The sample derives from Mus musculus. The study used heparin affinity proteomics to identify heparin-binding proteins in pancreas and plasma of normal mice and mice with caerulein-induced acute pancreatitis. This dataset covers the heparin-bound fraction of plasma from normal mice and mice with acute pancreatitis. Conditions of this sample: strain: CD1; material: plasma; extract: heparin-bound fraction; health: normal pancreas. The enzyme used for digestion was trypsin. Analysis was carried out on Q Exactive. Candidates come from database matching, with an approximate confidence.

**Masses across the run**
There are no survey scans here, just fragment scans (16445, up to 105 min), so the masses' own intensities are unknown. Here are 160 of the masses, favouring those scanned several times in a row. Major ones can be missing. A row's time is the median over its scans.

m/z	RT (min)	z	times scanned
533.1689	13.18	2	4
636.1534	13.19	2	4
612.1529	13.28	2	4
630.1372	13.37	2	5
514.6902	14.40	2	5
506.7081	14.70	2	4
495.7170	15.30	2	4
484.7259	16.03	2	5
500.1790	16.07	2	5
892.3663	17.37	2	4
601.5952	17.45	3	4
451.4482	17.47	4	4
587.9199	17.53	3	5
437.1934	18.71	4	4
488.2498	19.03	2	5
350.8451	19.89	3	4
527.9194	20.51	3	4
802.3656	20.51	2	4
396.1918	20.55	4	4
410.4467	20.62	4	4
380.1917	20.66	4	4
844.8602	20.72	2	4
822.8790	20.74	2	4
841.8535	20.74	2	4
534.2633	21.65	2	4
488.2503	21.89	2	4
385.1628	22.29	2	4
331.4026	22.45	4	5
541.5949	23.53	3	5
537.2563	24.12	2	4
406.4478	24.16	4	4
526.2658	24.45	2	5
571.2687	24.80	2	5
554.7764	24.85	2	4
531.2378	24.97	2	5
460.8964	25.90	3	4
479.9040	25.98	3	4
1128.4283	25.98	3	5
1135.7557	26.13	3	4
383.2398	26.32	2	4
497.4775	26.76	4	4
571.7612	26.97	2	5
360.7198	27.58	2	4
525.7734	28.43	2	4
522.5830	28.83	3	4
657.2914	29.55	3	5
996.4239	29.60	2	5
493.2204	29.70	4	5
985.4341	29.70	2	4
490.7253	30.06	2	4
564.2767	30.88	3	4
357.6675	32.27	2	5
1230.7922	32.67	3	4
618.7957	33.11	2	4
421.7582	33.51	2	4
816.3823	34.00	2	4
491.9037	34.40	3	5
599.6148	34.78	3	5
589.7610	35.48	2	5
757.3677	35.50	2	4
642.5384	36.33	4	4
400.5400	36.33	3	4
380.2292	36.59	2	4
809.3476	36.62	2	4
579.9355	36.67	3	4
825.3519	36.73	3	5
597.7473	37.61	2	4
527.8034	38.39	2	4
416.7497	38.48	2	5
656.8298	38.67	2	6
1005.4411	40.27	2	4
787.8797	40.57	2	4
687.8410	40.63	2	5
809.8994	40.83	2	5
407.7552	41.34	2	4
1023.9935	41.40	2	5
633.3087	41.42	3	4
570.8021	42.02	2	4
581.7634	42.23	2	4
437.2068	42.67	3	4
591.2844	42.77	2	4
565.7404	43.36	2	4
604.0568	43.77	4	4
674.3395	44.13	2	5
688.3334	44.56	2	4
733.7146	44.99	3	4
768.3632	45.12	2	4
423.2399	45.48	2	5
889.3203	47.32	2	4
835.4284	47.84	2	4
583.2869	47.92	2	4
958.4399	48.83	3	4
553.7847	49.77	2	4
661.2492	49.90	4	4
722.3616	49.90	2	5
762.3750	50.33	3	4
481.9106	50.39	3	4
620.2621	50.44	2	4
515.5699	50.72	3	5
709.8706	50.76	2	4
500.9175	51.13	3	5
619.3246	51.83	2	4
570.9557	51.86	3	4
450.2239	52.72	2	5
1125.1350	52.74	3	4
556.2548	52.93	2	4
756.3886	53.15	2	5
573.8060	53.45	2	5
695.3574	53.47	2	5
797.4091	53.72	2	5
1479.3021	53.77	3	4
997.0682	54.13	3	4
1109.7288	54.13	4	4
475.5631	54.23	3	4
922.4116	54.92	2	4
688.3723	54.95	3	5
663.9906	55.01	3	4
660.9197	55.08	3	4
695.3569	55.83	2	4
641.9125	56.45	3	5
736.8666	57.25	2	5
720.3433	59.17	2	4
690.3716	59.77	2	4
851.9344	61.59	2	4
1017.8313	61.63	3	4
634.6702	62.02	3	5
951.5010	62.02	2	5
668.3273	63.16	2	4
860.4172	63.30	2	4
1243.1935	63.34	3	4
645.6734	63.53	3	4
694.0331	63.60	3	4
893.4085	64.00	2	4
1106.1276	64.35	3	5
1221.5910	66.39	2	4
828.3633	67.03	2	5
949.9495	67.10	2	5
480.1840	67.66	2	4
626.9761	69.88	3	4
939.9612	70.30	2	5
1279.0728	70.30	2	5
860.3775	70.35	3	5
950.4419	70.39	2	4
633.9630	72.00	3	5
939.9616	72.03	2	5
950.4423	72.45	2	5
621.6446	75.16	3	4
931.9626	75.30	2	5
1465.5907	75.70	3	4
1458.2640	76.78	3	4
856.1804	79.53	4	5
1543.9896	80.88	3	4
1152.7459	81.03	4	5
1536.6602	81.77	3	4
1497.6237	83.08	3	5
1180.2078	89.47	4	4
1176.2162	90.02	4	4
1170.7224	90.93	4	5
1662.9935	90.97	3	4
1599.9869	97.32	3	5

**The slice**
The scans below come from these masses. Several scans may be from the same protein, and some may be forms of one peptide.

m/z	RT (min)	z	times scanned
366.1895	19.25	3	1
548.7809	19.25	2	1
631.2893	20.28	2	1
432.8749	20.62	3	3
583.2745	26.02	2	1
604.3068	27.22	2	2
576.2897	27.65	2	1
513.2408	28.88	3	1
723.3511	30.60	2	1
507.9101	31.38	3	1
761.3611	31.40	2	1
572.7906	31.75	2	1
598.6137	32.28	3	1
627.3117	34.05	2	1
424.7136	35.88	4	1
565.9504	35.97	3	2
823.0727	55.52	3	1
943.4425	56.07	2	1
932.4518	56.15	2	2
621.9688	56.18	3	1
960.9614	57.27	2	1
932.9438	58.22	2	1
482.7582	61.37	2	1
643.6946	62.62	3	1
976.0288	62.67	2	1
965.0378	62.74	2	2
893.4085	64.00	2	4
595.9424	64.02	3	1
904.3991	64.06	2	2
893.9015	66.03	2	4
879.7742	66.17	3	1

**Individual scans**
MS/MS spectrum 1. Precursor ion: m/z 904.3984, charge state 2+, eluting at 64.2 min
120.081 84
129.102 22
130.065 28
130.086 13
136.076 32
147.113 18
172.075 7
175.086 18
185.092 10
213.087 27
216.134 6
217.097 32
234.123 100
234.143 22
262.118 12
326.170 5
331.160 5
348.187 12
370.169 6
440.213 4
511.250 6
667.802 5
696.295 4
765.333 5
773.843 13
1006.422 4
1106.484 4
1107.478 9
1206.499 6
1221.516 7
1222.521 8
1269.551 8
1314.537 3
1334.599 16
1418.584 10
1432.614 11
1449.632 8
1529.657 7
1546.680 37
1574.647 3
Assignments: nothing assigned
Peptide: unknown

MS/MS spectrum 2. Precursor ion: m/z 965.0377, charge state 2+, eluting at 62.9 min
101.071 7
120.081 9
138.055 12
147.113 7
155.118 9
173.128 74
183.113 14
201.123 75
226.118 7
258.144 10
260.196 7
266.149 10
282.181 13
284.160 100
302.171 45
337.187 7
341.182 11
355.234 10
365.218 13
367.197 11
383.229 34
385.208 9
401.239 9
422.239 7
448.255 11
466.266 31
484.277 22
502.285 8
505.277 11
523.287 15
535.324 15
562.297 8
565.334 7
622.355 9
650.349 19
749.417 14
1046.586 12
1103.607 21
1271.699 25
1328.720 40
Assignments: 147.113 (y1), 260.196 (y2), 535.324 (y4), 650.349 (y5), 749.417 (y6), 1046.586 (y9), 1103.607 (y10), 1271.699 (y12), 1328.720 (y13), 201.123 (b2), 302.171 (b3), 401.239 (b4), 502.285 (b5), 183.113 (b2-18), 284.160 (b3-18), 383.229 (b4-18), 484.277 (b5-18), 173.128 (a2), 226.118 (internal GPA), 258.144 (internal TVG), 523.287 (internal PAGPTV), 101.071 (immonium Q), 120.081 (immonium F)
Peptide: TVTVTVGPAGPTVVDFQLK
ID confidence: 99%
Could also be: none

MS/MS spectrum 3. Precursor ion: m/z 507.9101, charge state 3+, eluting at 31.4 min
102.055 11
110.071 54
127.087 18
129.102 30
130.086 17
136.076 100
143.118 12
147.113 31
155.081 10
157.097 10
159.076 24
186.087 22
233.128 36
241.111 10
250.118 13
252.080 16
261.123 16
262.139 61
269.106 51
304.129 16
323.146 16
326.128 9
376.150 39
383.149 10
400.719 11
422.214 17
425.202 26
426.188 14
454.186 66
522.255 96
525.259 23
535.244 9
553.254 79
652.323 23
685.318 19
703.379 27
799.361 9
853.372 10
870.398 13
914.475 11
Assignments: 147.113 (y1), 262.139 (y2), 425.202 (y3), 522.255 (y4), 685.318 (y5), 799.361 (y6), 870.398 (y7), 269.106 (b2), 326.128 (b3), 383.149 (b4), 454.186 (b5), 553.254 (b6), 652.323 (b7), 129.102 (y1-18), 130.086 (y1-17), 853.372 (y7-17), 535.244 (b6-18), 241.111 (a2), 426.188 (a5), 525.259 (a6), 186.087 (internal AN), 233.128 (internal YP-28), 261.123 (internal YP), 323.146 (internal HGGA), 376.150 (internal PYD), 110.071 (immonium H), 136.076 (immonium Y)
Peptide: MHGGAVVANYPYDK
ID confidence: 99%
Could also be: none

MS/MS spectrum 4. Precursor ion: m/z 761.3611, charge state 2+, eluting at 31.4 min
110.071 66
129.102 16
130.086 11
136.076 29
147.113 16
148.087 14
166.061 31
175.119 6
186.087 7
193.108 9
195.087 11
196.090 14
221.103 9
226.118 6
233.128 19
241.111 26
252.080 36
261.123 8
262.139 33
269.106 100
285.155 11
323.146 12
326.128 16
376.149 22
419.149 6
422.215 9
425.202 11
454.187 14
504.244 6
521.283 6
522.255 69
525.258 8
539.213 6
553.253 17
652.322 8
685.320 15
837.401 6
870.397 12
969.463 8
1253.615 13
The same neutral mass as scan 3, at another charge and at about the same time. Recurring here: scan 3's b6, b7, y1, y2, y3, y4, y5 and y7.
Assignments: 147.113 (y1), 262.139 (y2), 425.202 (y3), 522.255 (y4), 685.320 (y5), 870.397 (y7), 969.463 (y8), 1253.615 (y12), 269.106 (b2), 326.128 (b3), 454.187 (b5), 553.253 (b6), 652.322 (b7), 837.401 (b9), 129.102 (y1-18), 130.086 (y1-17), 504.244 (y4-18), 241.111 (a2), 525.258 (a6), 186.087 (internal AN), 195.087 (internal HG), 233.128 (internal YP-28), 261.123 (internal YP), 285.155 (internal VAN), 323.146 (internal HGGA), 376.149 (internal PYD), 539.213 (internal YPYD), 110.071 (immonium H), 136.076 (immonium Y)
Peptide: MHGGAVVANYPYDK
ID confidence: 99%
Could also be: none

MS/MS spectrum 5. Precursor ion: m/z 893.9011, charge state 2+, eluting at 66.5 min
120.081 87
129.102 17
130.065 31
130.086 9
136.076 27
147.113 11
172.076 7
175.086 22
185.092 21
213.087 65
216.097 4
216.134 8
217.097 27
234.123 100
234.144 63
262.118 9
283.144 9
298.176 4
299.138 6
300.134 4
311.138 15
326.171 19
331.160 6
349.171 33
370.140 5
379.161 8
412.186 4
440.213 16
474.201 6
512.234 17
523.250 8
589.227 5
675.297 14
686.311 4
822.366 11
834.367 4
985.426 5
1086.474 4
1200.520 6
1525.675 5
Assignments: 147.113 (y1), 234.144 (y2), 349.171 (y3), 512.234 (y4), 675.297 (y5), 822.366 (y6), 985.426 (y7), 1086.474 (y8), 1200.520 (y9), 1525.675 (y12), 262.118 (b2), 474.201 (b4), 129.102 (y1-18), 130.086 (y1-17), 216.134 (y2-18), 331.160 (y3-18), 234.123 (a2), 185.092 (internal PD-28), 213.087 (internal PD), 216.097 (internal NT), 283.144 (internal YF-28), 311.138 (internal YF), 326.171 (internal PDL), 379.161 (internal NTY), 412.186 (internal TYF), 440.213 (internal PDLN), 589.227 (internal FYYN[Deamidated]), 120.081 (immonium F), 136.076 (immonium Y)
Peptide: NFPDLNTYFYYN[Deamidated]SK
ID confidence: 99%
Could also be: none

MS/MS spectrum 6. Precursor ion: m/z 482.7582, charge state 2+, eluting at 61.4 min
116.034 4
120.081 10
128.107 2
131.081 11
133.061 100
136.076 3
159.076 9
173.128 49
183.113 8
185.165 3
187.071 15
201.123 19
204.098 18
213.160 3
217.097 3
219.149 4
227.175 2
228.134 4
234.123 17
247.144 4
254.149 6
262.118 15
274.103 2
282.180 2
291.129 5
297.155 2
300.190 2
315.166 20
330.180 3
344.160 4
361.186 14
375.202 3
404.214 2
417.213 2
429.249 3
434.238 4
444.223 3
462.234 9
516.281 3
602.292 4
Assignments: 133.061 (y1), 204.098 (y2), 291.129 (y3), 404.214 (y4), 201.123 (b2), 315.166 (b3), 462.234 (b4), 116.034 (y1-17), 187.071 (y2-17), 274.103 (y3-17), 183.113 (b2-18), 297.155 (b3-18), 444.223 (b4-18), 173.128 (a2), 434.238 (a4), 131.081 (internal SA-28), 159.076 (internal SA), 185.165 (internal VL-28), 213.160 (internal VL), 219.149 (internal FV-28), 228.134 (internal LN), 234.123 (internal NF-28), 247.144 (internal FV), 262.118 (internal NF), 282.180 (internal VLS-18), 300.190 (internal VLS), 361.186 (internal NFV), 375.202 (internal LNF), 120.081 (immonium F)
Peptide: SLNFVLSAN
ID confidence: 99%
Could also be: none

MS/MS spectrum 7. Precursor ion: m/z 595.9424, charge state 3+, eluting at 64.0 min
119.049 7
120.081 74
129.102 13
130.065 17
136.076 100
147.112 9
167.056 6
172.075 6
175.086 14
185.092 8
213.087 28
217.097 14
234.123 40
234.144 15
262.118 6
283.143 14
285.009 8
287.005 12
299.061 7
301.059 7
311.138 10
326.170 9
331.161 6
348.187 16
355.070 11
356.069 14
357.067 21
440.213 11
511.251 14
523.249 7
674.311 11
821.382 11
Against scan 5, this peptide measures about 0.98 Da lighter. Recurring here: that scan's b2, y1 and y2. Moved by the same mass: scan 5's y3 to 348.187, y4 to 511.251, y5 to 674.311, y6 to 821.382.
Assignments: 147.112 (y1), 234.144 (y2), 348.187 (y3), 511.251 (y4), 674.311 (y5), 821.382 (y6), 262.118 (b2), 129.102 (y1-18), 331.161 (y3-17), 234.123 (a2), 185.092 (internal PD-28), 213.087 (internal PD), 283.143 (internal YF-28), 311.138 (internal YF), 326.170 (internal PDL), 440.213 (internal PDLN), 120.081 (immonium F), 136.076 (immonium Y)
Peptide: NFPDLNTYFYYNSK
ID confidence: 99%
Could also be: none

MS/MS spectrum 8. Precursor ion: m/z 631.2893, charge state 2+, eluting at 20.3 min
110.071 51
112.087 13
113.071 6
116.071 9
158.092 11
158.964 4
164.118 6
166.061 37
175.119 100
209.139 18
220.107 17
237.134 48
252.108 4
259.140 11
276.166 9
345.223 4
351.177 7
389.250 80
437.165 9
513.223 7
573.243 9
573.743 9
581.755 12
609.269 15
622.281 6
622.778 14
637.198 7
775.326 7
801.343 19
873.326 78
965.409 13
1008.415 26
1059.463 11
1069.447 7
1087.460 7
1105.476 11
Assignments: 175.119 (y1), 276.166 (y2), 389.250 (y3), 513.223 (y8^2+), 581.755 (y9^2+), 237.134 (b2), 351.177 (b3), 873.326 (b7), 437.165 (b7^2+), 1087.460 (b9), 158.092 (y1-17), 259.140 (y2-17), 1008.415 (y8-17), 573.243 (y9-17^2+), 1069.447 (b9-18), 209.139 (a2), 1059.463 (a9), 622.281 (precursor-18^2+), 622.778 (precursor-17^2+), 252.108 (internal HN), 110.071 (immonium H), 112.087 (immonium R-17), 573.743 (y9-17^2+ isotope)
Peptide: VHNQC[Carbamidomethyl]PDITR and a sodium ion in place of a proton (+21.982 Da), position not fixed by the fragments
ID confidence: 90%
Could also be: none

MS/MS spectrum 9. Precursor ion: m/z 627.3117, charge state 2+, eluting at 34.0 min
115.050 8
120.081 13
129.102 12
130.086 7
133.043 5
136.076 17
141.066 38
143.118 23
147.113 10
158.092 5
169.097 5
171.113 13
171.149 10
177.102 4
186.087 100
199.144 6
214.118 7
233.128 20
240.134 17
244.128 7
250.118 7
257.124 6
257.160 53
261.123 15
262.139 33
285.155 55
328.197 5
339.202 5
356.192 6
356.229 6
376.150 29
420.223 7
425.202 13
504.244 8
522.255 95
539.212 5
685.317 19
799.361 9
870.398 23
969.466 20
Against scan 4, the neutral mass is about 268.10 Da lighter. The peaks in common include scan 4's y1, y2, y3, y4, y5, y7 and y8. Moved by the same mass: that scan's b5 to 186.087 (b3 here), b6 to 285.155 (b4 here).
Assignments: 147.113 (y1), 262.139 (y2), 425.202 (y3), 522.255 (y4), 685.317 (y5), 799.361 (y6), 870.398 (y7), 969.466 (y8), 115.050 (b2), 186.087 (b3), 285.155 (b4), 129.102 (y1-18), 130.086 (y1-17), 244.128 (y2-18), 504.244 (y4-18), 158.092 (a3), 257.160 (a4), 143.118 (internal AV-28), 171.113 (internal AV), 171.149 (internal VV-28), 199.144 (internal VV), 233.128 (internal YP-28), 261.123 (internal YP), 376.150 (internal PYD), 539.212 (internal YPYD), 136.076 (immonium Y)
Peptide: GGAVVANYPYDK
ID confidence: 99%
Could also be: none

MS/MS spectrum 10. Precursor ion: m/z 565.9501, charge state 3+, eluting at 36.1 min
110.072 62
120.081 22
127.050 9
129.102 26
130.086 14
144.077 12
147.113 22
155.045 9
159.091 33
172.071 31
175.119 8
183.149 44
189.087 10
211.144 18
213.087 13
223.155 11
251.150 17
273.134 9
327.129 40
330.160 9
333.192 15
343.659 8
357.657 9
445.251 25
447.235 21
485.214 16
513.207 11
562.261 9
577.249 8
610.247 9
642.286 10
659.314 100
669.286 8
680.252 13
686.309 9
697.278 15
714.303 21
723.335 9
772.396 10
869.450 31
Assignments: 147.113 (y1), 333.192 (y2), 447.235 (y3), 562.261 (y4), 659.314 (y5), 330.160 (y5^2+), 772.396 (y6), 869.450 (y7), 172.071 (b2), 577.249 (b6), 714.303 (b7), 357.657 (b7^2+), 129.102 (y1-18), 130.086 (y1-17), 642.286 (y5-17), 155.045 (b2-17), 697.278 (b7-17), 144.077 (a2), 686.309 (a7), 183.149 (internal LP-28), 211.144 (internal LP), 213.087 (internal PD), 223.155 (internal HL-28), 251.150 (internal HL), 327.129 (internal PDN), 513.207 (internal PDNW), 110.072 (immonium H), 159.091 (immonium W)
Peptide: NGGPNHHLPLPDNWK
ID confidence: 99%
Could also be: none

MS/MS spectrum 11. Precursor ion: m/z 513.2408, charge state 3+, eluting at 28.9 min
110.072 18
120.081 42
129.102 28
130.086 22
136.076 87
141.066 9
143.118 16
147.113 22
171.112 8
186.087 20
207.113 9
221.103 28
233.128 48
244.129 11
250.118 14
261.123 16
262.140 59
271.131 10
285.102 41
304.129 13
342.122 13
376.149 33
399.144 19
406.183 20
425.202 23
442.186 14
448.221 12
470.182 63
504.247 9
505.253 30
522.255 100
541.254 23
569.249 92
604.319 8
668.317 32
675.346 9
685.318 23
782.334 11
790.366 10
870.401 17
Against scan 3, the neutral mass is about 15.99 Da heavier. The peaks in common include scan 3's y1, y2, y3, y4, y5 and y7. Moved by the same mass: scan 3's b2 to 285.102, b3 to 342.122, b4 to 399.144, b5 to 470.182, b6 to 569.249.
Assignments: 147.113 (y1), 262.140 (y2), 425.202 (y3), 522.255 (y4), 685.318 (y5), 870.401 (y7), 285.102 (b2), 342.122 (b3), 399.144 (b4), 470.182 (b5), 569.249 (b6), 668.317 (b7), 129.102 (y1-18), 130.086 (y1-17), 244.129 (y2-18), 504.247 (y4-18), 782.334 (y6-17), 221.103 (b2-64), 406.183 (b5-64), 505.253 (b6-64), 604.319 (b7-64), 442.186 (a5), 541.254 (a6), 143.118 (internal AV-28), 171.112 (internal AV), 186.087 (internal AN), 233.128 (internal YP-28), 261.123 (internal YP), 376.149 (internal PYD), 448.221 (internal VANY), 110.072 (immonium H), 136.076 (immonium Y)
Peptide: M[Oxidation]HGGAVVANYPYDK
ID confidence: 98%
Could also be: none

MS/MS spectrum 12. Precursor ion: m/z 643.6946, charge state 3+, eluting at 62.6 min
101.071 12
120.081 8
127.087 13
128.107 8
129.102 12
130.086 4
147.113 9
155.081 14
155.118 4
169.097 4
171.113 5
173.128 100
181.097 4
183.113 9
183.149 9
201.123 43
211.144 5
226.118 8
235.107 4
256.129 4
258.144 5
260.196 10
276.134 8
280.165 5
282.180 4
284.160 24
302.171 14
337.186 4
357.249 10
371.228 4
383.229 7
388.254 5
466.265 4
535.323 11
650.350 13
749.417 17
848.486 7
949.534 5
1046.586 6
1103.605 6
Same neutral mass as scan 2, in a different charge state and at about the same time. Shared peaks include that scan's b3, y1, y2, y4, y5, y6, y9 and y10.
Assignments: 147.113 (y1), 260.196 (y2), 388.254 (y3), 535.323 (y4), 650.350 (y5), 749.417 (y6), 848.486 (y7), 949.534 (y8), 1046.586 (y9), 1103.605 (y10), 201.123 (b2), 302.171 (b3), 129.102 (y1-18), 130.086 (y1-17), 371.228 (y3-17), 466.265 (y8-18^2+), 183.113 (b2-18), 284.160 (b3-18), 383.229 (b4-18), 173.128 (a2), 127.087 (internal GP-28), 155.081 (internal GP), 169.097 (internal PA), 226.118 (internal GPA), 256.129 (internal GPT), 258.144 (internal TVG), 276.134 (internal FQ), 101.071 (immonium Q), 120.081 (immonium F)
Peptide: TVTVTVGPAGPTVVDFQLK
ID confidence: 99%
Could also be: none

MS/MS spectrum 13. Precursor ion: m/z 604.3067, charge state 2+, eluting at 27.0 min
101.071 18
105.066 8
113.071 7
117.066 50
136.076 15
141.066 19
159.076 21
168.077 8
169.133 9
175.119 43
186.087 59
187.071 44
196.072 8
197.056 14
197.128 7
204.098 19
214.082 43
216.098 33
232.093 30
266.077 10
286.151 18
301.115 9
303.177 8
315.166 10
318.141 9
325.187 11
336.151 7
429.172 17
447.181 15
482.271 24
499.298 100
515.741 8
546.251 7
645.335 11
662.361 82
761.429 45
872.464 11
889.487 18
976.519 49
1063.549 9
Assignments: 175.119 (y1), 303.177 (y2), 499.298 (y4), 662.361 (y5), 761.429 (y6), 889.487 (y7), 976.519 (y8), 1063.549 (y9), 232.093 (b2), 447.181 (b4), 546.251 (b5), 286.151 (y2-17), 482.271 (y4-17), 645.335 (y5-17), 872.464 (y7-17), 214.082 (b2-18), 301.115 (b3-18), 429.172 (b4-18), 117.066 (a1), 204.098 (a2), 169.133 (internal PV-28), 197.128 (internal PV), 216.098 (internal SQ), 315.166 (internal SQV), 325.187 (internal PVQ), 101.071 (immonium Q), 136.076 (immonium Y)
Peptide: [Carbamidomethyl]-SSSQVYPVQR
ID confidence: 90%
Could also be: none

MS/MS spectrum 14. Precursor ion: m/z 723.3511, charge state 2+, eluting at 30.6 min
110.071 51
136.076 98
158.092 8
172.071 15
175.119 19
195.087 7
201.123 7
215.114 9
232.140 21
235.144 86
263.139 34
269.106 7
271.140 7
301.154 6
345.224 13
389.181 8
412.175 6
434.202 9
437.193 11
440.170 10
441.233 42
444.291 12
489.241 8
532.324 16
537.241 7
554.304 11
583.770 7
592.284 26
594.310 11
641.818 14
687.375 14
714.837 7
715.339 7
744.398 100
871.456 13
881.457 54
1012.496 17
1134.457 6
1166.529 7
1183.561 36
Assignments: 175.119 (y1), 232.140 (y2), 345.224 (y3), 444.291 (y4), 687.375 (y6), 744.398 (y7), 881.457 (y8), 441.233 (y8^2+), 1012.496 (y9), 1183.561 (y11), 592.284 (y11^2+), 641.818 (y12^2+), 263.139 (b2), 434.202 (b4), 158.092 (y1-17), 215.114 (y2-17), 1166.529 (y11-17), 583.770 (y11-17^2+), 235.144 (a2), 714.837 (precursor-17^2+), 172.071 (internal GN), 195.087 (internal HG), 269.106 (internal MH), 271.140 (internal VGN), 440.170 (internal GNMH), 110.071 (immonium H), 136.076 (immonium Y), 715.339 (precursor-17^2+ isotope)
Peptide: YVGNMHGNEVLGR
ID confidence: 99%
Could also be: none

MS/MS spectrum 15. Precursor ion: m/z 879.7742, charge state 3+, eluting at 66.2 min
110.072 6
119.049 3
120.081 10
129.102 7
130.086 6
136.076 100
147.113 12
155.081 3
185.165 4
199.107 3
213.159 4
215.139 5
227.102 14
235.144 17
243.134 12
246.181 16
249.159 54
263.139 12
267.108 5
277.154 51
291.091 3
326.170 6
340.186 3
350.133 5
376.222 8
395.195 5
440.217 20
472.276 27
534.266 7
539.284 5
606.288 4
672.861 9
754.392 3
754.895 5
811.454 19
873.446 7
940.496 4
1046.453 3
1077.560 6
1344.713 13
Assignments: 147.113 (y1), 246.181 (y2), 472.276 (y4), 811.454 (y7), 940.496 (y8), 1077.560 (y9), 1344.713 (y12), 672.861 (y12^2+), 754.392 (y13^2+), 277.154 (b2), 440.217 (b3), 539.284 (b4), 129.102 (y1-18), 130.086 (y1-17), 249.159 (a2), 155.081 (internal PG), 185.165 (internal VL-28), 199.107 (internal EP-28), 213.159 (internal VL), 215.139 (internal LE-28), 227.102 (internal EP), 235.144 (internal YV-28), 243.134 (internal LE), 263.139 (internal YV), 267.108 (internal HE), 326.170 (internal PEV), 340.186 (internal EPL), 350.133 (internal FSD), 376.222 (internal LYV), 534.266 (internal PGIHE), 110.072 (immonium H), 120.081 (immonium F), 136.076 (immonium Y), 754.895 (y13^2+ isotope)
Peptide: YLYVLEFSDYPGIHEPLEPEVK
ID confidence: 99%
Could also be: none

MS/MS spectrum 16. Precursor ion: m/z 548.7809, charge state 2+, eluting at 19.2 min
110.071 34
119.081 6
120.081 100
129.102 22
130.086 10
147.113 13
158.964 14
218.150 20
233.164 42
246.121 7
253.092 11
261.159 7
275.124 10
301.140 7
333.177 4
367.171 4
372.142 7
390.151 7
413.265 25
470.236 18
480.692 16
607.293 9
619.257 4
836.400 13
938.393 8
Assignments: 147.113 (y1), 218.150 (y2), 333.177 (y3), 470.236 (y4), 607.293 (y5), 836.400 (y7), 261.159 (b2), 129.102 (y1-18), 130.086 (y1-17), 233.164 (a2), 253.092 (internal HD), 275.124 (internal HH), 367.171 (internal TQH), 390.151 (internal HHD), 110.071 (immonium H), 120.081 (immonium F)
Peptide: FLTQHHDAK
ID confidence: 99%
Could also be: none

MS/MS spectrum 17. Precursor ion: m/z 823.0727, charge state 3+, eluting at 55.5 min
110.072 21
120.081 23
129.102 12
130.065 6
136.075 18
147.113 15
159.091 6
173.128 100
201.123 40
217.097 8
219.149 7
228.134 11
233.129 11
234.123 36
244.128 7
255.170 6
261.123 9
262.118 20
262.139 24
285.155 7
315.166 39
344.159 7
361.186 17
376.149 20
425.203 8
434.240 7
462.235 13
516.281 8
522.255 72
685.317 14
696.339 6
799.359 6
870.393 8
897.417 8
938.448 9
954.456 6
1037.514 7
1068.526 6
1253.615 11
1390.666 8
Compared with scan 3, this peptide measures about 945.49 Da heavier. Recurring here: scan 3's y1, y2, y3, y4, y5, y6 and y7.
Assignments: 147.113 (y1), 262.139 (y2), 425.203 (y3), 522.255 (y4), 685.317 (y5), 799.359 (y6), 870.393 (y7), 1068.526 (y9), 1253.615 (y12), 1390.666 (y13), 897.417 (y17^2+), 201.123 (b2), 315.166 (b3), 462.235 (b4), 129.102 (y1-18), 244.128 (y2-18), 173.128 (a2), 434.240 (a4), 228.134 (internal LN), 233.129 (internal YP-28), 234.123 (internal NF-28), 261.123 (internal YP), 262.118 (internal NF), 285.155 (internal VAN), 361.186 (internal NFV), 376.149 (internal PYD), 110.072 (immonium H), 120.081 (immonium F), 136.075 (immonium Y)
Peptide: SLNFVLSANMHGGAVVANYPYDK
ID confidence: 99%
Could also be: none

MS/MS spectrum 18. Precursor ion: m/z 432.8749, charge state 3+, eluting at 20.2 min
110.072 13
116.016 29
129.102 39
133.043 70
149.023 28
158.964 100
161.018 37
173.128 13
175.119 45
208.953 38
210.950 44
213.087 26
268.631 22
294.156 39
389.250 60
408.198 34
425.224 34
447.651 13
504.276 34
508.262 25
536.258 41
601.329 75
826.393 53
Assignments: 175.119 (y1), 389.250 (y3), 504.276 (y4), 601.329 (y5), 294.156 (b2), 408.198 (b3), 536.258 (b4), 268.631 (b4^2+), 129.102 (a1), 508.262 (a4), 213.087 (internal PD), 110.072 (immonium H), 133.043 (immonium C(cam))
Peptide: [Carbamidomethyl]-VHNQC[Carbamidomethyl]PDITR
ID confidence: 55%
Could also be: VH[Carbamidomethyl]NQC[Carbamidomethyl]PDITR (prob. 20%)
The doubt is over which residue is modified.

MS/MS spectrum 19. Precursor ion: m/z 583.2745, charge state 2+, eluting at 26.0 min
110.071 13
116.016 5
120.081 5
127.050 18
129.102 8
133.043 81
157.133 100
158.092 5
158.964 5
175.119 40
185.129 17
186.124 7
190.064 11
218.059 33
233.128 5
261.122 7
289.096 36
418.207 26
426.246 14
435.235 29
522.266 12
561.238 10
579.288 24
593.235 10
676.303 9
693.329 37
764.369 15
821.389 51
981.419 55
Assignments: 175.119 (y1), 435.235 (y3), 522.266 (y4), 579.288 (y5), 693.329 (y6), 764.369 (y7), 821.389 (y8), 981.419 (y9), 185.129 (b2), 158.092 (y1-17), 418.207 (y3-17), 676.303 (y6-17), 157.133 (a2), 190.064 (internal C[Carbamidomethyl]G-28), 218.059 (internal C[Carbamidomethyl]G), 233.128 (internal PY-28), 261.122 (internal PY), 289.096 (internal C[Carbamidomethyl]GA), 133.043 (immonium C(cam))
Peptide: AIC[Carbamidomethyl]GANGSPYR
ID confidence: 99%
Could also be: none

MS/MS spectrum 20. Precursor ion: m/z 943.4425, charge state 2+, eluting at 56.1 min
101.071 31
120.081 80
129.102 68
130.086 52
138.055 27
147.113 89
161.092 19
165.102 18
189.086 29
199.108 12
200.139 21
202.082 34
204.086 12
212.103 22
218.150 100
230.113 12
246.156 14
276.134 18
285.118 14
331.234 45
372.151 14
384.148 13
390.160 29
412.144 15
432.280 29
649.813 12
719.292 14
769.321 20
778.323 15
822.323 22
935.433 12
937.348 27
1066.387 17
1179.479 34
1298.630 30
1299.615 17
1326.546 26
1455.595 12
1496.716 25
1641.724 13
Assignments: 147.113 (y1), 218.150 (y2), 331.234 (y3), 432.280 (y4), 1298.630 (y11), 649.813 (y11^2+), 1496.716 (y13), 189.086 (b2), 390.160 (b4), 822.323 (b8), 937.348 (b9), 1066.387 (b10), 1179.479 (b11), 1326.546 (b12), 129.102 (y1-18), 130.086 (y1-17), 200.139 (y2-18), 285.118 (b3-18), 372.151 (b4-18), 161.092 (a2), 199.108 (internal PT), 202.082 (internal SN), 212.103 (internal QT-18), 230.113 (internal QT), 276.134 (internal FQ), 101.071 (immonium Q), 120.081 (immonium F)
Peptide: TSNSPTPDDELFQTLAK and a sodium ion in place of a proton (+21.982 Da), position not fixed by the fragments
ID confidence: 90%
Could also be: none

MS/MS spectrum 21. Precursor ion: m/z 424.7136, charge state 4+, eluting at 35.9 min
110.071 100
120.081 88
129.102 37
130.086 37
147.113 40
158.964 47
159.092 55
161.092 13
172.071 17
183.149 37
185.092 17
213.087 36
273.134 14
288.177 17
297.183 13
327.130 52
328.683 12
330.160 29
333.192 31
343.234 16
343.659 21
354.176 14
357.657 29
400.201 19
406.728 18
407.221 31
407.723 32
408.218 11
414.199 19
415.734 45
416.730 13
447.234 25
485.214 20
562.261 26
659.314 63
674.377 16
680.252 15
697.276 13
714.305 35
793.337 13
Same neutral mass as scan 10, at another charge and at about the same time. Recurring here: that scan's b7, b7^2+, y1, y2, y3, y4, y5 and y5^2+.
Assignments: 147.113 (y1), 333.192 (y2), 447.234 (y3), 562.261 (y4), 659.314 (y5), 330.160 (y5^2+), 172.071 (b2), 714.305 (b7), 357.657 (b7^2+), 414.199 (b8^2+), 129.102 (y1-18), 130.086 (y1-17), 697.276 (b7-17), 185.092 (internal PD-28), 213.087 (internal PD), 327.130 (internal PDN), 110.071 (immonium H), 159.092 (immonium W)
Peptide: NGGPNHHLPLPDNWK
ID confidence: 98%
Could also be: none

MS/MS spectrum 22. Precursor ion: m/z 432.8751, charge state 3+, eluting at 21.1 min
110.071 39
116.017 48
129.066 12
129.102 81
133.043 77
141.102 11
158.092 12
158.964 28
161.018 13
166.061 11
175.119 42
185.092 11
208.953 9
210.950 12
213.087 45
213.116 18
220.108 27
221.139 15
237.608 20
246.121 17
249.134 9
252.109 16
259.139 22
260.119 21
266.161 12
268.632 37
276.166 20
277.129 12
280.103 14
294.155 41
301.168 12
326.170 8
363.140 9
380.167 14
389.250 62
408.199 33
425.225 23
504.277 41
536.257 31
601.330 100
Relative to scan 8, the neutral mass is about 35.04 Da heavier. Recurring here: that scan's y1, y2 and y3.
Assignments: 175.119 (y1), 276.166 (y2), 389.250 (y3), 504.277 (y4), 601.330 (y5), 301.168 (y5^2+), 294.155 (b2), 408.199 (b3), 536.257 (b4), 268.632 (b4^2+), 158.092 (y1-17), 259.139 (y2-17), 260.119 (b4-17^2+), 129.102 (a1), 266.161 (a2), 185.092 (internal PD-28), 213.087 (internal PD), 252.109 (internal HN), 326.170 (internal PDI), 380.167 (internal HNQ), 110.071 (immonium H), 133.043 (immonium C(cam))
Peptide: [Carbamidomethyl]-VHNQC[Carbamidomethyl]PDITR
ID confidence: 55%
Could also be: VH[Carbamidomethyl]NQC[Carbamidomethyl]PDITR (prob. 15%)
The doubt is over which residue is modified.

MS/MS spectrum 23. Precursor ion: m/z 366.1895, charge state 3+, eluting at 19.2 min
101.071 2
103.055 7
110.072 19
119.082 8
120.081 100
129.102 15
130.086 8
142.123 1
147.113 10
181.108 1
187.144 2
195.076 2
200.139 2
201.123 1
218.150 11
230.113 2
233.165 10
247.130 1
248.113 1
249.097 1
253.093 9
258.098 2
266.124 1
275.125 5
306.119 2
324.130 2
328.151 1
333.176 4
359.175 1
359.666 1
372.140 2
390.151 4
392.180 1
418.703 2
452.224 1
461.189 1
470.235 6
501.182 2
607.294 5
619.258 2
Same neutral mass as scan 16, at another charge and at about the same time. Recurring here: scan 16's y1, y2, y3, y4 and y5.
Assignments: 147.113 (y1), 218.150 (y2), 333.176 (y3), 470.235 (y4), 607.294 (y5), 418.703 (y7^2+), 129.102 (y1-18), 130.086 (y1-17), 200.139 (y2-18), 201.123 (y2-17), 452.224 (y4-18), 359.175 (y6-18^2+), 359.666 (y6-17^2+), 233.165 (a2), 230.113 (internal TQ), 247.130 (internal HH-28), 253.093 (internal HD), 266.124 (internal QH), 275.125 (internal HH), 324.130 (internal HDA), 390.151 (internal HHD), 461.189 (internal HHDA), 101.071 (immonium Q), 110.072 (immonium H), 120.081 (immonium F)
Peptide: FLTQHHDAK
ID confidence: 99%
Could also be: none

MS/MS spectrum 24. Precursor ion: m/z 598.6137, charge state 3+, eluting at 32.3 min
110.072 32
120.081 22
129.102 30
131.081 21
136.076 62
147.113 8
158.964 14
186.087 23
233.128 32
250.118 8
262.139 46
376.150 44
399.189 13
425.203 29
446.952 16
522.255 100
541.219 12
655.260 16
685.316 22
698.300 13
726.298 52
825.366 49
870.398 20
Compared with scan 3, this peptide measures about 272.11 Da heavier. Shared peaks include scan 3's y1, y2, y3, y4, y5 and y7. Shifted by that mass: that scan's b2 to 541.219 (b5 here), b4 to 655.260 (b7 here), b5 to 726.298 (b8 here), b6 to 825.366 (b9 here).
Assignments: 147.113 (y1), 262.139 (y2), 425.203 (y3), 522.255 (y4), 685.316 (y5), 870.398 (y7), 541.219 (b5), 655.260 (b7), 726.298 (b8), 825.366 (b9), 129.102 (y1-18), 131.081 (a2), 698.300 (a8), 186.087 (internal AN), 376.150 (internal PYD), 110.072 (immonium H), 136.076 (immonium Y)
Peptide: SANMHGGAVVANYPYDK
ID confidence: 99%
Could also be: none

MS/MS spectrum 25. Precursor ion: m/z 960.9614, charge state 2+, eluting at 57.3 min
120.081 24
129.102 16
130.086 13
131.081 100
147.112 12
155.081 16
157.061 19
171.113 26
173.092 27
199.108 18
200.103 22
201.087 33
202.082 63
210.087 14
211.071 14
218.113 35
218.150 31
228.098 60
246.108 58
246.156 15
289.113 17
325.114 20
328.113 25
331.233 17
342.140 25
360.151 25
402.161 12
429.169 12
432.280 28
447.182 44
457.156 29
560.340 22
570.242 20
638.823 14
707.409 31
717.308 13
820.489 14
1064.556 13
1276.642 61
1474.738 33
Against scan 20, this peptide measures about 35.04 Da heavier. Shared peaks include scan 20's y1, y2, y3 and y4.
Assignments: 147.112 (y1), 218.150 (y2), 331.233 (y3), 432.280 (y4), 560.340 (y5), 707.409 (y6), 820.489 (y7), 1064.556 (y9), 1276.642 (y11), 638.823 (y11^2+), 1474.738 (y13), 246.108 (b2), 360.151 (b3), 447.182 (b4), 129.102 (y1-18), 130.086 (y1-17), 228.098 (b2-18), 342.140 (b3-18), 429.169 (b4-18), 131.081 (a1), 218.113 (a2), 171.113 (internal PT-28), 199.108 (internal PT), 202.082 (internal SN), 289.113 (internal SNS), 328.113 (internal PDD), 457.156 (internal PDDE), 570.242 (internal PDDEL), 717.308 (internal PDDELF), 120.081 (immonium F)
Peptide: [Carbamidomethyl]-TSNSPTPDDELFQTLAK
ID confidence: 70%
Could also be: none

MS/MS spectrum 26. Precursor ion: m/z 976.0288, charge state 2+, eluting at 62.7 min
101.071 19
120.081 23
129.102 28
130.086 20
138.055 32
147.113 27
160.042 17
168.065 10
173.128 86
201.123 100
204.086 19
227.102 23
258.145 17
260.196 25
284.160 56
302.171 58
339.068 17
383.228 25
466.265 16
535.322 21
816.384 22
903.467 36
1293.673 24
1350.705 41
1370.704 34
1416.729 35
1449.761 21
Assignments: 147.113 (y1), 260.196 (y2), 535.322 (y4), 1293.673 (y12), 1350.705 (y13), 1449.761 (y14), 201.123 (b2), 302.171 (b3), 1416.729 (b15), 129.102 (y1-18), 130.086 (y1-17), 284.160 (b3-18), 383.228 (b4-18), 173.128 (a2), 258.145 (internal TVG), 101.071 (immonium Q), 120.081 (immonium F)
Peptide: TVTVTVGPAGPTVVDFQLK with a sodium ion in place of a proton (+21.982 Da) (unlocalised)
ID confidence: 40%
Could also be: none

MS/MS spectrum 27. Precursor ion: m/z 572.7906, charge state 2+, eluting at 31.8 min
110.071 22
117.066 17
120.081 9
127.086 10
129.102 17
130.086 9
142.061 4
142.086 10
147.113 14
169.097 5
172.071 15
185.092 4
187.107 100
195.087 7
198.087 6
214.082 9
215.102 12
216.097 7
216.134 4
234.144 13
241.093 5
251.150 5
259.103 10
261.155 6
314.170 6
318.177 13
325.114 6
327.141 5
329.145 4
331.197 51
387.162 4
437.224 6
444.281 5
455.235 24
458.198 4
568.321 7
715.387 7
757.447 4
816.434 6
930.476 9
Assignments: 147.113 (y1), 261.155 (y2), 318.177 (y3), 455.235 (y4), 568.321 (y5), 715.387 (y6), 816.434 (y7), 930.476 (y8), 215.102 (b2), 329.145 (b3), 129.102 (y1-18), 130.086 (y1-17), 437.224 (y4-18), 187.107 (a2), 172.071 (internal GN), 195.087 (internal HG), 198.087 (internal NT-18), 216.097 (internal NT), 251.150 (internal IH), 110.071 (immonium H), 120.081 (immonium F)
Peptide: DVNTFIHGNK
ID confidence: 99%
Could also be: none

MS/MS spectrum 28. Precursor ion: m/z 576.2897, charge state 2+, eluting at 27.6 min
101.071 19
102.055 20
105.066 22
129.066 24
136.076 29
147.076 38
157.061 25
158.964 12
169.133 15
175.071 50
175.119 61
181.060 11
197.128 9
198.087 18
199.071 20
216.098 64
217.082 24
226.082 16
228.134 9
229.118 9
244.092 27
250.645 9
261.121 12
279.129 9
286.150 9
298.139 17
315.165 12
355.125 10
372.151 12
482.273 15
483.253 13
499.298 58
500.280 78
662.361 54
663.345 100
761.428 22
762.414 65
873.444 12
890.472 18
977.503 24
Assignments: 175.119 (y1), 500.280 (y4), 663.345 (y5), 762.414 (y6), 890.472 (y7), 977.503 (y8), 175.071 (b2), 286.150 (y2-18), 482.273 (y4-18), 483.253 (y4-17), 873.444 (y7-17), 157.061 (b2-18), 244.092 (b3-18), 372.151 (b4-18), 147.076 (a2), 169.133 (internal PV-28), 197.128 (internal PV), 198.087 (internal SQ-18), 216.098 (internal SQ), 228.134 (internal QV), 229.118 (internal VQ[Deamidated]), 261.121 (internal YP), 315.165 (internal SQV), 101.071 (immonium Q), 136.076 (immonium Y)
Peptide: SSSQVYPVQ[Deamidated]R
ID confidence: 85%
Could also be: none

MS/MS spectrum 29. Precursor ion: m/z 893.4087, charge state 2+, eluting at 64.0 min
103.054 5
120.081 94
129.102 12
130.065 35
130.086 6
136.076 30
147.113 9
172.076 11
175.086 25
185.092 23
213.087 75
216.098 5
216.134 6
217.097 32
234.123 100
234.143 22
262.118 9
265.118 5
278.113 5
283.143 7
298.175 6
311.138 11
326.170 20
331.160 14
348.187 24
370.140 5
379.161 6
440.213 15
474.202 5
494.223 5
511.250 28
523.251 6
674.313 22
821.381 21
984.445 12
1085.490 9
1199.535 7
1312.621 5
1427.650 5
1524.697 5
The same neutral mass as scan 7, at another charge and at about the same time. Recurring here: scan 7's b2, y1, y2, y3, y4, y5 and y6.
Assignments: 147.113 (y1), 234.143 (y2), 348.187 (y3), 511.250 (y4), 674.313 (y5), 821.381 (y6), 984.445 (y7), 1085.490 (y8), 1199.535 (y9), 1312.621 (y10), 1427.650 (y11), 1524.697 (y12), 262.118 (b2), 474.202 (b4), 129.102 (y1-18), 130.086 (y1-17), 216.134 (y2-18), 331.160 (y3-17), 494.223 (y4-17), 234.123 (a2), 185.092 (internal PD-28), 213.087 (internal PD), 216.098 (internal NT), 265.118 (internal TY), 278.113 (internal YN), 283.143 (internal YF-28), 311.138 (internal YF), 326.170 (internal PDL), 379.161 (internal NTY), 440.213 (internal PDLN), 120.081 (immonium F), 136.076 (immonium Y)
Peptide: NFPDLNTYFYYNSK
ID confidence: 99%
Could also be: none

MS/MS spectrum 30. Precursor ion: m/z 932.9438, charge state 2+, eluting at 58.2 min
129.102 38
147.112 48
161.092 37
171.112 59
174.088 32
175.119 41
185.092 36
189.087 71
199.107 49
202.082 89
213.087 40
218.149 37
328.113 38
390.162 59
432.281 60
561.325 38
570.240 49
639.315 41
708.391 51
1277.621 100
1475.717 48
Against scan 20, the neutral mass is about 21.00 Da lighter. Recurring here: scan 20's b2, b4, y1, y2 and y4. Moved by the same mass, divided by the ion's charge: scan 20's y11 to 1277.621, y11^2+ to 639.315, y13 to 1475.717.
Assignments: 147.112 (y1), 218.149 (y2), 432.281 (y4), 561.325 (y5), 708.391 (y6), 1277.621 (y11), 639.315 (y11^2+), 1475.717 (y13), 189.087 (b2), 390.162 (b4), 129.102 (y1-18), 161.092 (a2), 171.112 (internal PT-28), 174.088 (internal SN-28), 185.092 (internal SP), 199.107 (internal PT), 202.082 (internal SN), 213.087 (internal PD), 328.113 (internal PDD), 570.240 (internal PDDEL)
Peptide: TSNSPTPDDELFQ[Deamidated]TLAK
ID confidence: 99%
Could also be: none

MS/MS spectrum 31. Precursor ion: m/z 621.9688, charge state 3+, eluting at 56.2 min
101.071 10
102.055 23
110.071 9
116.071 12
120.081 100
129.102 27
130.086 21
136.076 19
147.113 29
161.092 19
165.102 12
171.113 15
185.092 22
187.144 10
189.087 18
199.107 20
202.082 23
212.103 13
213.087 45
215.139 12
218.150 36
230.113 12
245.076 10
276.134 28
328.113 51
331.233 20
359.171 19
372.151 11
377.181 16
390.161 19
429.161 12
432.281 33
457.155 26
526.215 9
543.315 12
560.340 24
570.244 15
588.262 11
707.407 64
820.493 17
Relative to scan 30, the neutral mass is about 0.99 Da lighter. Recurring here: scan 30's b2, b4, y1, y2 and y4. Moved by the same mass: that scan's y5 to 560.340, y6 to 707.407.
Assignments: 147.113 (y1), 218.150 (y2), 331.233 (y3), 432.281 (y4), 560.340 (y5), 707.407 (y6), 820.493 (y7), 189.087 (b2), 390.161 (b4), 588.262 (b6), 129.102 (y1-18), 130.086 (y1-17), 543.315 (y5-17), 372.151 (b4-18), 161.092 (a2), 171.113 (internal PT-28), 185.092 (internal SP), 187.144 (internal TL-28), 199.107 (internal PT), 202.082 (internal SN), 212.103 (internal QT-18), 213.087 (internal PD), 215.139 (internal TL), 230.113 (internal QT), 245.076 (internal DE), 276.134 (internal FQ), 328.113 (internal PDD), 359.171 (internal FQT-18), 377.181 (internal FQT), 429.161 (internal TPDD), 457.155 (internal PDDE), 526.215 (internal PTPDD), 570.244 (internal PDDEL), 101.071 (immonium Q), 102.055 (immonium E), 120.081 (immonium F)
Peptide: TSNSPTPDDELFQTLAK
ID confidence: 99%
Could also be: none

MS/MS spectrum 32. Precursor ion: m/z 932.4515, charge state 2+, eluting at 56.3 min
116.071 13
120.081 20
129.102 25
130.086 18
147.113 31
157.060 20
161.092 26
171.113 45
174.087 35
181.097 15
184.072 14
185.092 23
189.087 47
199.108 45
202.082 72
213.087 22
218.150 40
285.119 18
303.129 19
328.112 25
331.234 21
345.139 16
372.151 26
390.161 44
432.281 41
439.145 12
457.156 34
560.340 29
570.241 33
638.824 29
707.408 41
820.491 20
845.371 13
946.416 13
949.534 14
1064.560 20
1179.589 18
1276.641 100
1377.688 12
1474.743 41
The same neutral mass as scan 31, in a different charge state and at about the same time. Shared peaks include that scan's b4, y1, y2, y3, y4, y5, y6 and y7.
Assignments: 147.113 (y1), 218.150 (y2), 331.234 (y3), 432.281 (y4), 560.340 (y5), 707.408 (y6), 820.491 (y7), 949.534 (y8), 1064.560 (y9), 1179.589 (y10), 1276.641 (y11), 638.824 (y11^2+), 1377.688 (y12), 1474.743 (y13), 189.087 (b2), 303.129 (b3), 390.161 (b4), 129.102 (y1-18), 130.086 (y1-17), 285.119 (b3-18), 372.151 (b4-18), 161.092 (a2), 171.113 (internal PT-28), 174.087 (internal SN-28), 181.097 (internal PT-18), 184.072 (internal SN-18), 185.092 (internal SP), 199.108 (internal PT), 202.082 (internal SN), 213.087 (internal PD), 328.112 (internal PDD), 457.156 (internal PDDE), 570.241 (internal PDDEL), 120.081 (immonium F)
Peptide: TSNSPTPDDELFQTLAK
ID confidence: 99%
Could also be: none

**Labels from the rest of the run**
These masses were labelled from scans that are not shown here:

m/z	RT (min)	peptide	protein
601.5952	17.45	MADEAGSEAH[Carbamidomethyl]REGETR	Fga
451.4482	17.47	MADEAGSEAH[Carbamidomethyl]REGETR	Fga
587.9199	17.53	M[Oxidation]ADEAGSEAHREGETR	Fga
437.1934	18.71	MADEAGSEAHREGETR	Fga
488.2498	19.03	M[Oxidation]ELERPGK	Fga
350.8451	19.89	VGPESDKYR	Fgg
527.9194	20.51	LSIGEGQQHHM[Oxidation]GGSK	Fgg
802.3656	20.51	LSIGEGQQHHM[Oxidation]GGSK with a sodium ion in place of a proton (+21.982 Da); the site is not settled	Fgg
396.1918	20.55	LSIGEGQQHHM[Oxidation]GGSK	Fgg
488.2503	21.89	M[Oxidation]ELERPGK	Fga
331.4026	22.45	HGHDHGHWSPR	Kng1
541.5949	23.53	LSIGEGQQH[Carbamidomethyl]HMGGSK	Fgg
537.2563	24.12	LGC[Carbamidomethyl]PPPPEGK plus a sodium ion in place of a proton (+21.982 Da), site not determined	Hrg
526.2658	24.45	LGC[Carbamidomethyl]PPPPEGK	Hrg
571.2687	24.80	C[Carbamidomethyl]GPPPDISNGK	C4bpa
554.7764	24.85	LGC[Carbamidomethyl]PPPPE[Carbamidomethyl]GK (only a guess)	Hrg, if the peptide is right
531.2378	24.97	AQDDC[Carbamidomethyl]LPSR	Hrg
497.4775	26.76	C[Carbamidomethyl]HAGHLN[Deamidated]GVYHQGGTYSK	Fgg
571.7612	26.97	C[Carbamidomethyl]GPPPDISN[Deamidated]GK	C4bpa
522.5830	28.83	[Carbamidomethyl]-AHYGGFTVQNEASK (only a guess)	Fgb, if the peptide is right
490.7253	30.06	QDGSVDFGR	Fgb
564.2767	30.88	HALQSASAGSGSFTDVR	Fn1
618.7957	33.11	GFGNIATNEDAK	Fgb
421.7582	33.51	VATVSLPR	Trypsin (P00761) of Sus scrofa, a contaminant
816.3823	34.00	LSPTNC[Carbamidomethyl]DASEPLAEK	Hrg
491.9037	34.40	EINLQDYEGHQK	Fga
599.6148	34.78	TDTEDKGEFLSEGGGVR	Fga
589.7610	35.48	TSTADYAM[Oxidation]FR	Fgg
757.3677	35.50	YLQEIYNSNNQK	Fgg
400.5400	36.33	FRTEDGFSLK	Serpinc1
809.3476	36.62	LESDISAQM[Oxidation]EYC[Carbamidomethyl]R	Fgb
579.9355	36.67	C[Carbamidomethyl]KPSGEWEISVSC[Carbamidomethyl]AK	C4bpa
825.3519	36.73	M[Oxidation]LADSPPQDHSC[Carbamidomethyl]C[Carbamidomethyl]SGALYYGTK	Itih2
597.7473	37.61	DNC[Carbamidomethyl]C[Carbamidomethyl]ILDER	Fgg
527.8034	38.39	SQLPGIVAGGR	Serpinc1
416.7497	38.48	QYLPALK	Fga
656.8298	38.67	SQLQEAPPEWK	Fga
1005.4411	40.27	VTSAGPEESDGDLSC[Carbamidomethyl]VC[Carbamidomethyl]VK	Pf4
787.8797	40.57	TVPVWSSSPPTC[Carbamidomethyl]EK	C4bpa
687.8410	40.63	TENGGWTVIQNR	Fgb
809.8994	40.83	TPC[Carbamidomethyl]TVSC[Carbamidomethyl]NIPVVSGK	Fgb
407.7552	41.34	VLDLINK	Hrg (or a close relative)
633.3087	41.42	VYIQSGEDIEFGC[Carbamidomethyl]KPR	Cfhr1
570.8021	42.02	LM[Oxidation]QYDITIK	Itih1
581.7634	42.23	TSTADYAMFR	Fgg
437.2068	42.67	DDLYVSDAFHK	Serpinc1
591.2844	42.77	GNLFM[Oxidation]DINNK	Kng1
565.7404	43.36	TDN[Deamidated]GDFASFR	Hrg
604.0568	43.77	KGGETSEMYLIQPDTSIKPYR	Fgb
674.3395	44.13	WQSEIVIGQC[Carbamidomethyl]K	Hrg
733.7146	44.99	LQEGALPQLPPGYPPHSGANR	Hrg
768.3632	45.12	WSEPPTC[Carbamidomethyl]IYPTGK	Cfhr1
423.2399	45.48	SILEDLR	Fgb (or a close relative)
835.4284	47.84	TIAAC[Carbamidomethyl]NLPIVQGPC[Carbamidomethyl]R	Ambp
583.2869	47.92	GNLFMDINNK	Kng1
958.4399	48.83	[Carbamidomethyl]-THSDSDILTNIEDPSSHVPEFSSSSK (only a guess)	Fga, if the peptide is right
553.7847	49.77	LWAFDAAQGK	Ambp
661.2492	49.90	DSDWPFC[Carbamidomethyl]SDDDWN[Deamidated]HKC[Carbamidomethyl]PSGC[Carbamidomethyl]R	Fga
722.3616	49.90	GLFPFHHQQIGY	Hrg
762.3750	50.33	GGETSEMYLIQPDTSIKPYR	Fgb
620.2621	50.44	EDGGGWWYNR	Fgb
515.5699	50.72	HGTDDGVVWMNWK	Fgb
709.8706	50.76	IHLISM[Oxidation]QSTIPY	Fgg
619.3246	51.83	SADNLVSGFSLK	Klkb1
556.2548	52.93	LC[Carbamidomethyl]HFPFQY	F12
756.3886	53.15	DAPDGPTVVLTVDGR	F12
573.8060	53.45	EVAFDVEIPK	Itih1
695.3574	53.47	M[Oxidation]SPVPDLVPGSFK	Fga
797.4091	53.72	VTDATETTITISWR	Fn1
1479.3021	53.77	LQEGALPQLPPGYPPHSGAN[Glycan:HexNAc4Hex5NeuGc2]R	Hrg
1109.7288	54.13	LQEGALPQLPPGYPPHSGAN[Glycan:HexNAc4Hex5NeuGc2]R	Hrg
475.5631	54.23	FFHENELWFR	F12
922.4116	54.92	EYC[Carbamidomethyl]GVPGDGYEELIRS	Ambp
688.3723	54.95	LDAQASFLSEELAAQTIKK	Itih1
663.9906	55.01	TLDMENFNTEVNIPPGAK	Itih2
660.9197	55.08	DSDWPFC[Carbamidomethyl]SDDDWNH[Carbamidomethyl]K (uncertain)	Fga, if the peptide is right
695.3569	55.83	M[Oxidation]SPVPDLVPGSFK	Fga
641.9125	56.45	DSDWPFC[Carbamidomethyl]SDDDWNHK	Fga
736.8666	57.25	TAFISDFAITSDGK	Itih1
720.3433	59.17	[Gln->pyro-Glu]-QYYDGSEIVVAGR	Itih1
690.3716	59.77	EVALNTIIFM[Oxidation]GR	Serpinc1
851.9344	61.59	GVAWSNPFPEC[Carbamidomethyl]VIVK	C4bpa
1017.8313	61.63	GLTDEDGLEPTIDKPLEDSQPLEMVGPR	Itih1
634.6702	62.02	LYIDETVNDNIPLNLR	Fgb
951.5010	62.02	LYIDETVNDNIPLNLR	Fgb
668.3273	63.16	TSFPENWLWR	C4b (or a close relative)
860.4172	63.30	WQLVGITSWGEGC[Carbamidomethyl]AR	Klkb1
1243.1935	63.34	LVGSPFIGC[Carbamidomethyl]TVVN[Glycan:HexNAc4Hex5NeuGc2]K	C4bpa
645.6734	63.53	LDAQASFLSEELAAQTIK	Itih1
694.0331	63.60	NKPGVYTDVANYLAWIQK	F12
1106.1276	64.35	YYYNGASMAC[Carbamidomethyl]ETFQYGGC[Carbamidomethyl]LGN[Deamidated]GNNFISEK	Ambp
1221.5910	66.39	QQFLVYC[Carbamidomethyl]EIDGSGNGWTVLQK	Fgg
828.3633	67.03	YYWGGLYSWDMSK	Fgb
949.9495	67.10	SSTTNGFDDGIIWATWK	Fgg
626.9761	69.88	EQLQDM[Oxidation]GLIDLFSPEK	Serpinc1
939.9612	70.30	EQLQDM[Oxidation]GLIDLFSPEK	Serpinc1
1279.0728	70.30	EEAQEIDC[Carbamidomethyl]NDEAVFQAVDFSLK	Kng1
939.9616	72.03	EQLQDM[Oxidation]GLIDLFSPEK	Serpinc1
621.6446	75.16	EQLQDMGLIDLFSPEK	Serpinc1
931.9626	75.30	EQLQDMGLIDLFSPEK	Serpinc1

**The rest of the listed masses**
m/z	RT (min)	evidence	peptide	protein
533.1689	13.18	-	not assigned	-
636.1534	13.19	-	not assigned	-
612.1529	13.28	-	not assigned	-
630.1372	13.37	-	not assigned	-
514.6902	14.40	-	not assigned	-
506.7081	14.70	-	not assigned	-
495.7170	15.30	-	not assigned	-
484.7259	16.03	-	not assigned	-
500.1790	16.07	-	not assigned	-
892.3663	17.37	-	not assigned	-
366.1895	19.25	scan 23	FLTQHHDAK	Ang
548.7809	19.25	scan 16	FLTQHHDAK	Ang
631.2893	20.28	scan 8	VHNQC[Carbamidomethyl]PDITR and a sodium ion in place of a proton (+21.982 Da), position not fixed by the fragments	Cpn1
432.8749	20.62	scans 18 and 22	[Carbamidomethyl]-VHNQC[Carbamidomethyl]PDITR (uncertain)	Cpn1, if the peptide is right
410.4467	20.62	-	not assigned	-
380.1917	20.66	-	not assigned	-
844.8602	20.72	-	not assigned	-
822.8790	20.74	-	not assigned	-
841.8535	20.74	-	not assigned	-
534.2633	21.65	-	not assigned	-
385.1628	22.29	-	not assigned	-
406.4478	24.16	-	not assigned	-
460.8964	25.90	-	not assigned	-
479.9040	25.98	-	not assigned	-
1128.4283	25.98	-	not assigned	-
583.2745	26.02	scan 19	AIC[Carbamidomethyl]GANGSPYR	Ang
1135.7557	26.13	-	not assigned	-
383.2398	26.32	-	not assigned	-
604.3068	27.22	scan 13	[Carbamidomethyl]-SSSQVYPVQR	Cpn1
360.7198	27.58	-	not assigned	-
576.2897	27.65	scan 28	SSSQVYPVQ[Deamidated]R	Cpn1
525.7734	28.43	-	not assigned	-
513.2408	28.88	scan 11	M[Oxidation]HGGAVVANYPYDK	Cpn1
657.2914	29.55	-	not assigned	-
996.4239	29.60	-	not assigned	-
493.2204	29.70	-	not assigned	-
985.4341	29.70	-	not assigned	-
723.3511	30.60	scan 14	YVGNMHGNEVLGR	Cpn1
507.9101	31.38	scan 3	MHGGAVVANYPYDK	Cpn1
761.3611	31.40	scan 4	MHGGAVVANYPYDK	Cpn1
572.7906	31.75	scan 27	DVNTFIHGNK	Ang
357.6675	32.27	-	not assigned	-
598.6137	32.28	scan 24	SANMHGGAVVANYPYDK	Cpn1
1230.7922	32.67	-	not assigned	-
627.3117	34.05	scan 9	GGAVVANYPYDK	Cpn1
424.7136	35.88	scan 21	NGGPNHHLPLPDNWK	Cpn1
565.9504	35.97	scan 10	NGGPNHHLPLPDNWK	Cpn1
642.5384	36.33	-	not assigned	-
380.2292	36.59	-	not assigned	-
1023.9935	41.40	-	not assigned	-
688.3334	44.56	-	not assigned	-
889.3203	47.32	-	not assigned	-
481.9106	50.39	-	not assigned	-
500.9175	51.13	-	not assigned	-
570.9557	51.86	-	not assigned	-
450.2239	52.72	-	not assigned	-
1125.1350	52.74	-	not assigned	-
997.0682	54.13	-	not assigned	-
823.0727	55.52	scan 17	SLNFVLSANMHGGAVVANYPYDK	Cpn1
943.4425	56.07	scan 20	TSNSPTPDDELFQTLAK with a sodium ion in place of a proton (+21.982 Da) (unlocalised)	Cpn1
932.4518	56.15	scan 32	TSNSPTPDDELFQTLAK	Cpn1
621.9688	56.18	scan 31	TSNSPTPDDELFQTLAK	Cpn1
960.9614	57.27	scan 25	[Carbamidomethyl]-TSNSPTPDDELFQTLAK (uncertain)	Cpn1, if the peptide is right
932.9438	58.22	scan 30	TSNSPTPDDELFQ[Deamidated]TLAK	Cpn1
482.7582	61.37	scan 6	SLNFVLSAN	Cpn1
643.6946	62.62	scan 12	TVTVTVGPAGPTVVDFQLK	Cpn1
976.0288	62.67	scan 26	TVTVTVGPAGPTVVDFQLK + a sodium ion in place of a proton (+21.982 Da) (site open) (only a guess)	Cpn1, if the peptide is right
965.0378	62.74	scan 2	TVTVTVGPAGPTVVDFQLK	Cpn1
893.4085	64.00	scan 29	NFPDLNTYFYYNSK	Cpn1
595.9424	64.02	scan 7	NFPDLNTYFYYNSK	Cpn1
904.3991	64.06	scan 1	not assigned	-
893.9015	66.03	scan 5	NFPDLNTYFYYN[Deamidated]SK	Cpn1
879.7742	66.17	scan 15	YLYVLEFSDYPGIHEPLEPEVK	Cpn1
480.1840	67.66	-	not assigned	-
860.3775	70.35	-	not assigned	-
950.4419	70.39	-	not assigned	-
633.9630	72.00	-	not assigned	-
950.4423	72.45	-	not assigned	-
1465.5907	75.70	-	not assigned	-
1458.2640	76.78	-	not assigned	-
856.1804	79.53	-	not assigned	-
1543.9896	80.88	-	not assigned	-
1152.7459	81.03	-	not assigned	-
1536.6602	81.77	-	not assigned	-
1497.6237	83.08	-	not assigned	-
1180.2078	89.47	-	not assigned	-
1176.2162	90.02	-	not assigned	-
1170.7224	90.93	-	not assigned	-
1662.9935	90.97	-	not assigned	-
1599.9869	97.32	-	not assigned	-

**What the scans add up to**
- Scans 2, 3, 4, 5, 6, 7, 8, 9, 10, 11, 12, 13, 14, 15, 17, 20, 21, 24, 28, 29, 30, 31 and 32: 13 peptides of Carboxypeptidase N catalytic chain (Cpn1, Q9JJN5). These scans cover residues 38-47, 59-93, 162-190, 206-228, 240-256, 398-416 and 418-427 of its 457 residues. Scans 18, 22, 25 and 26 may belong here too.
- Scans 16, 19, 23 and 27: 3 peptides of Angiogenin (Ang, P21570). These scans cover residues 33-41, 65-74 and 79-89 of its 145 residues.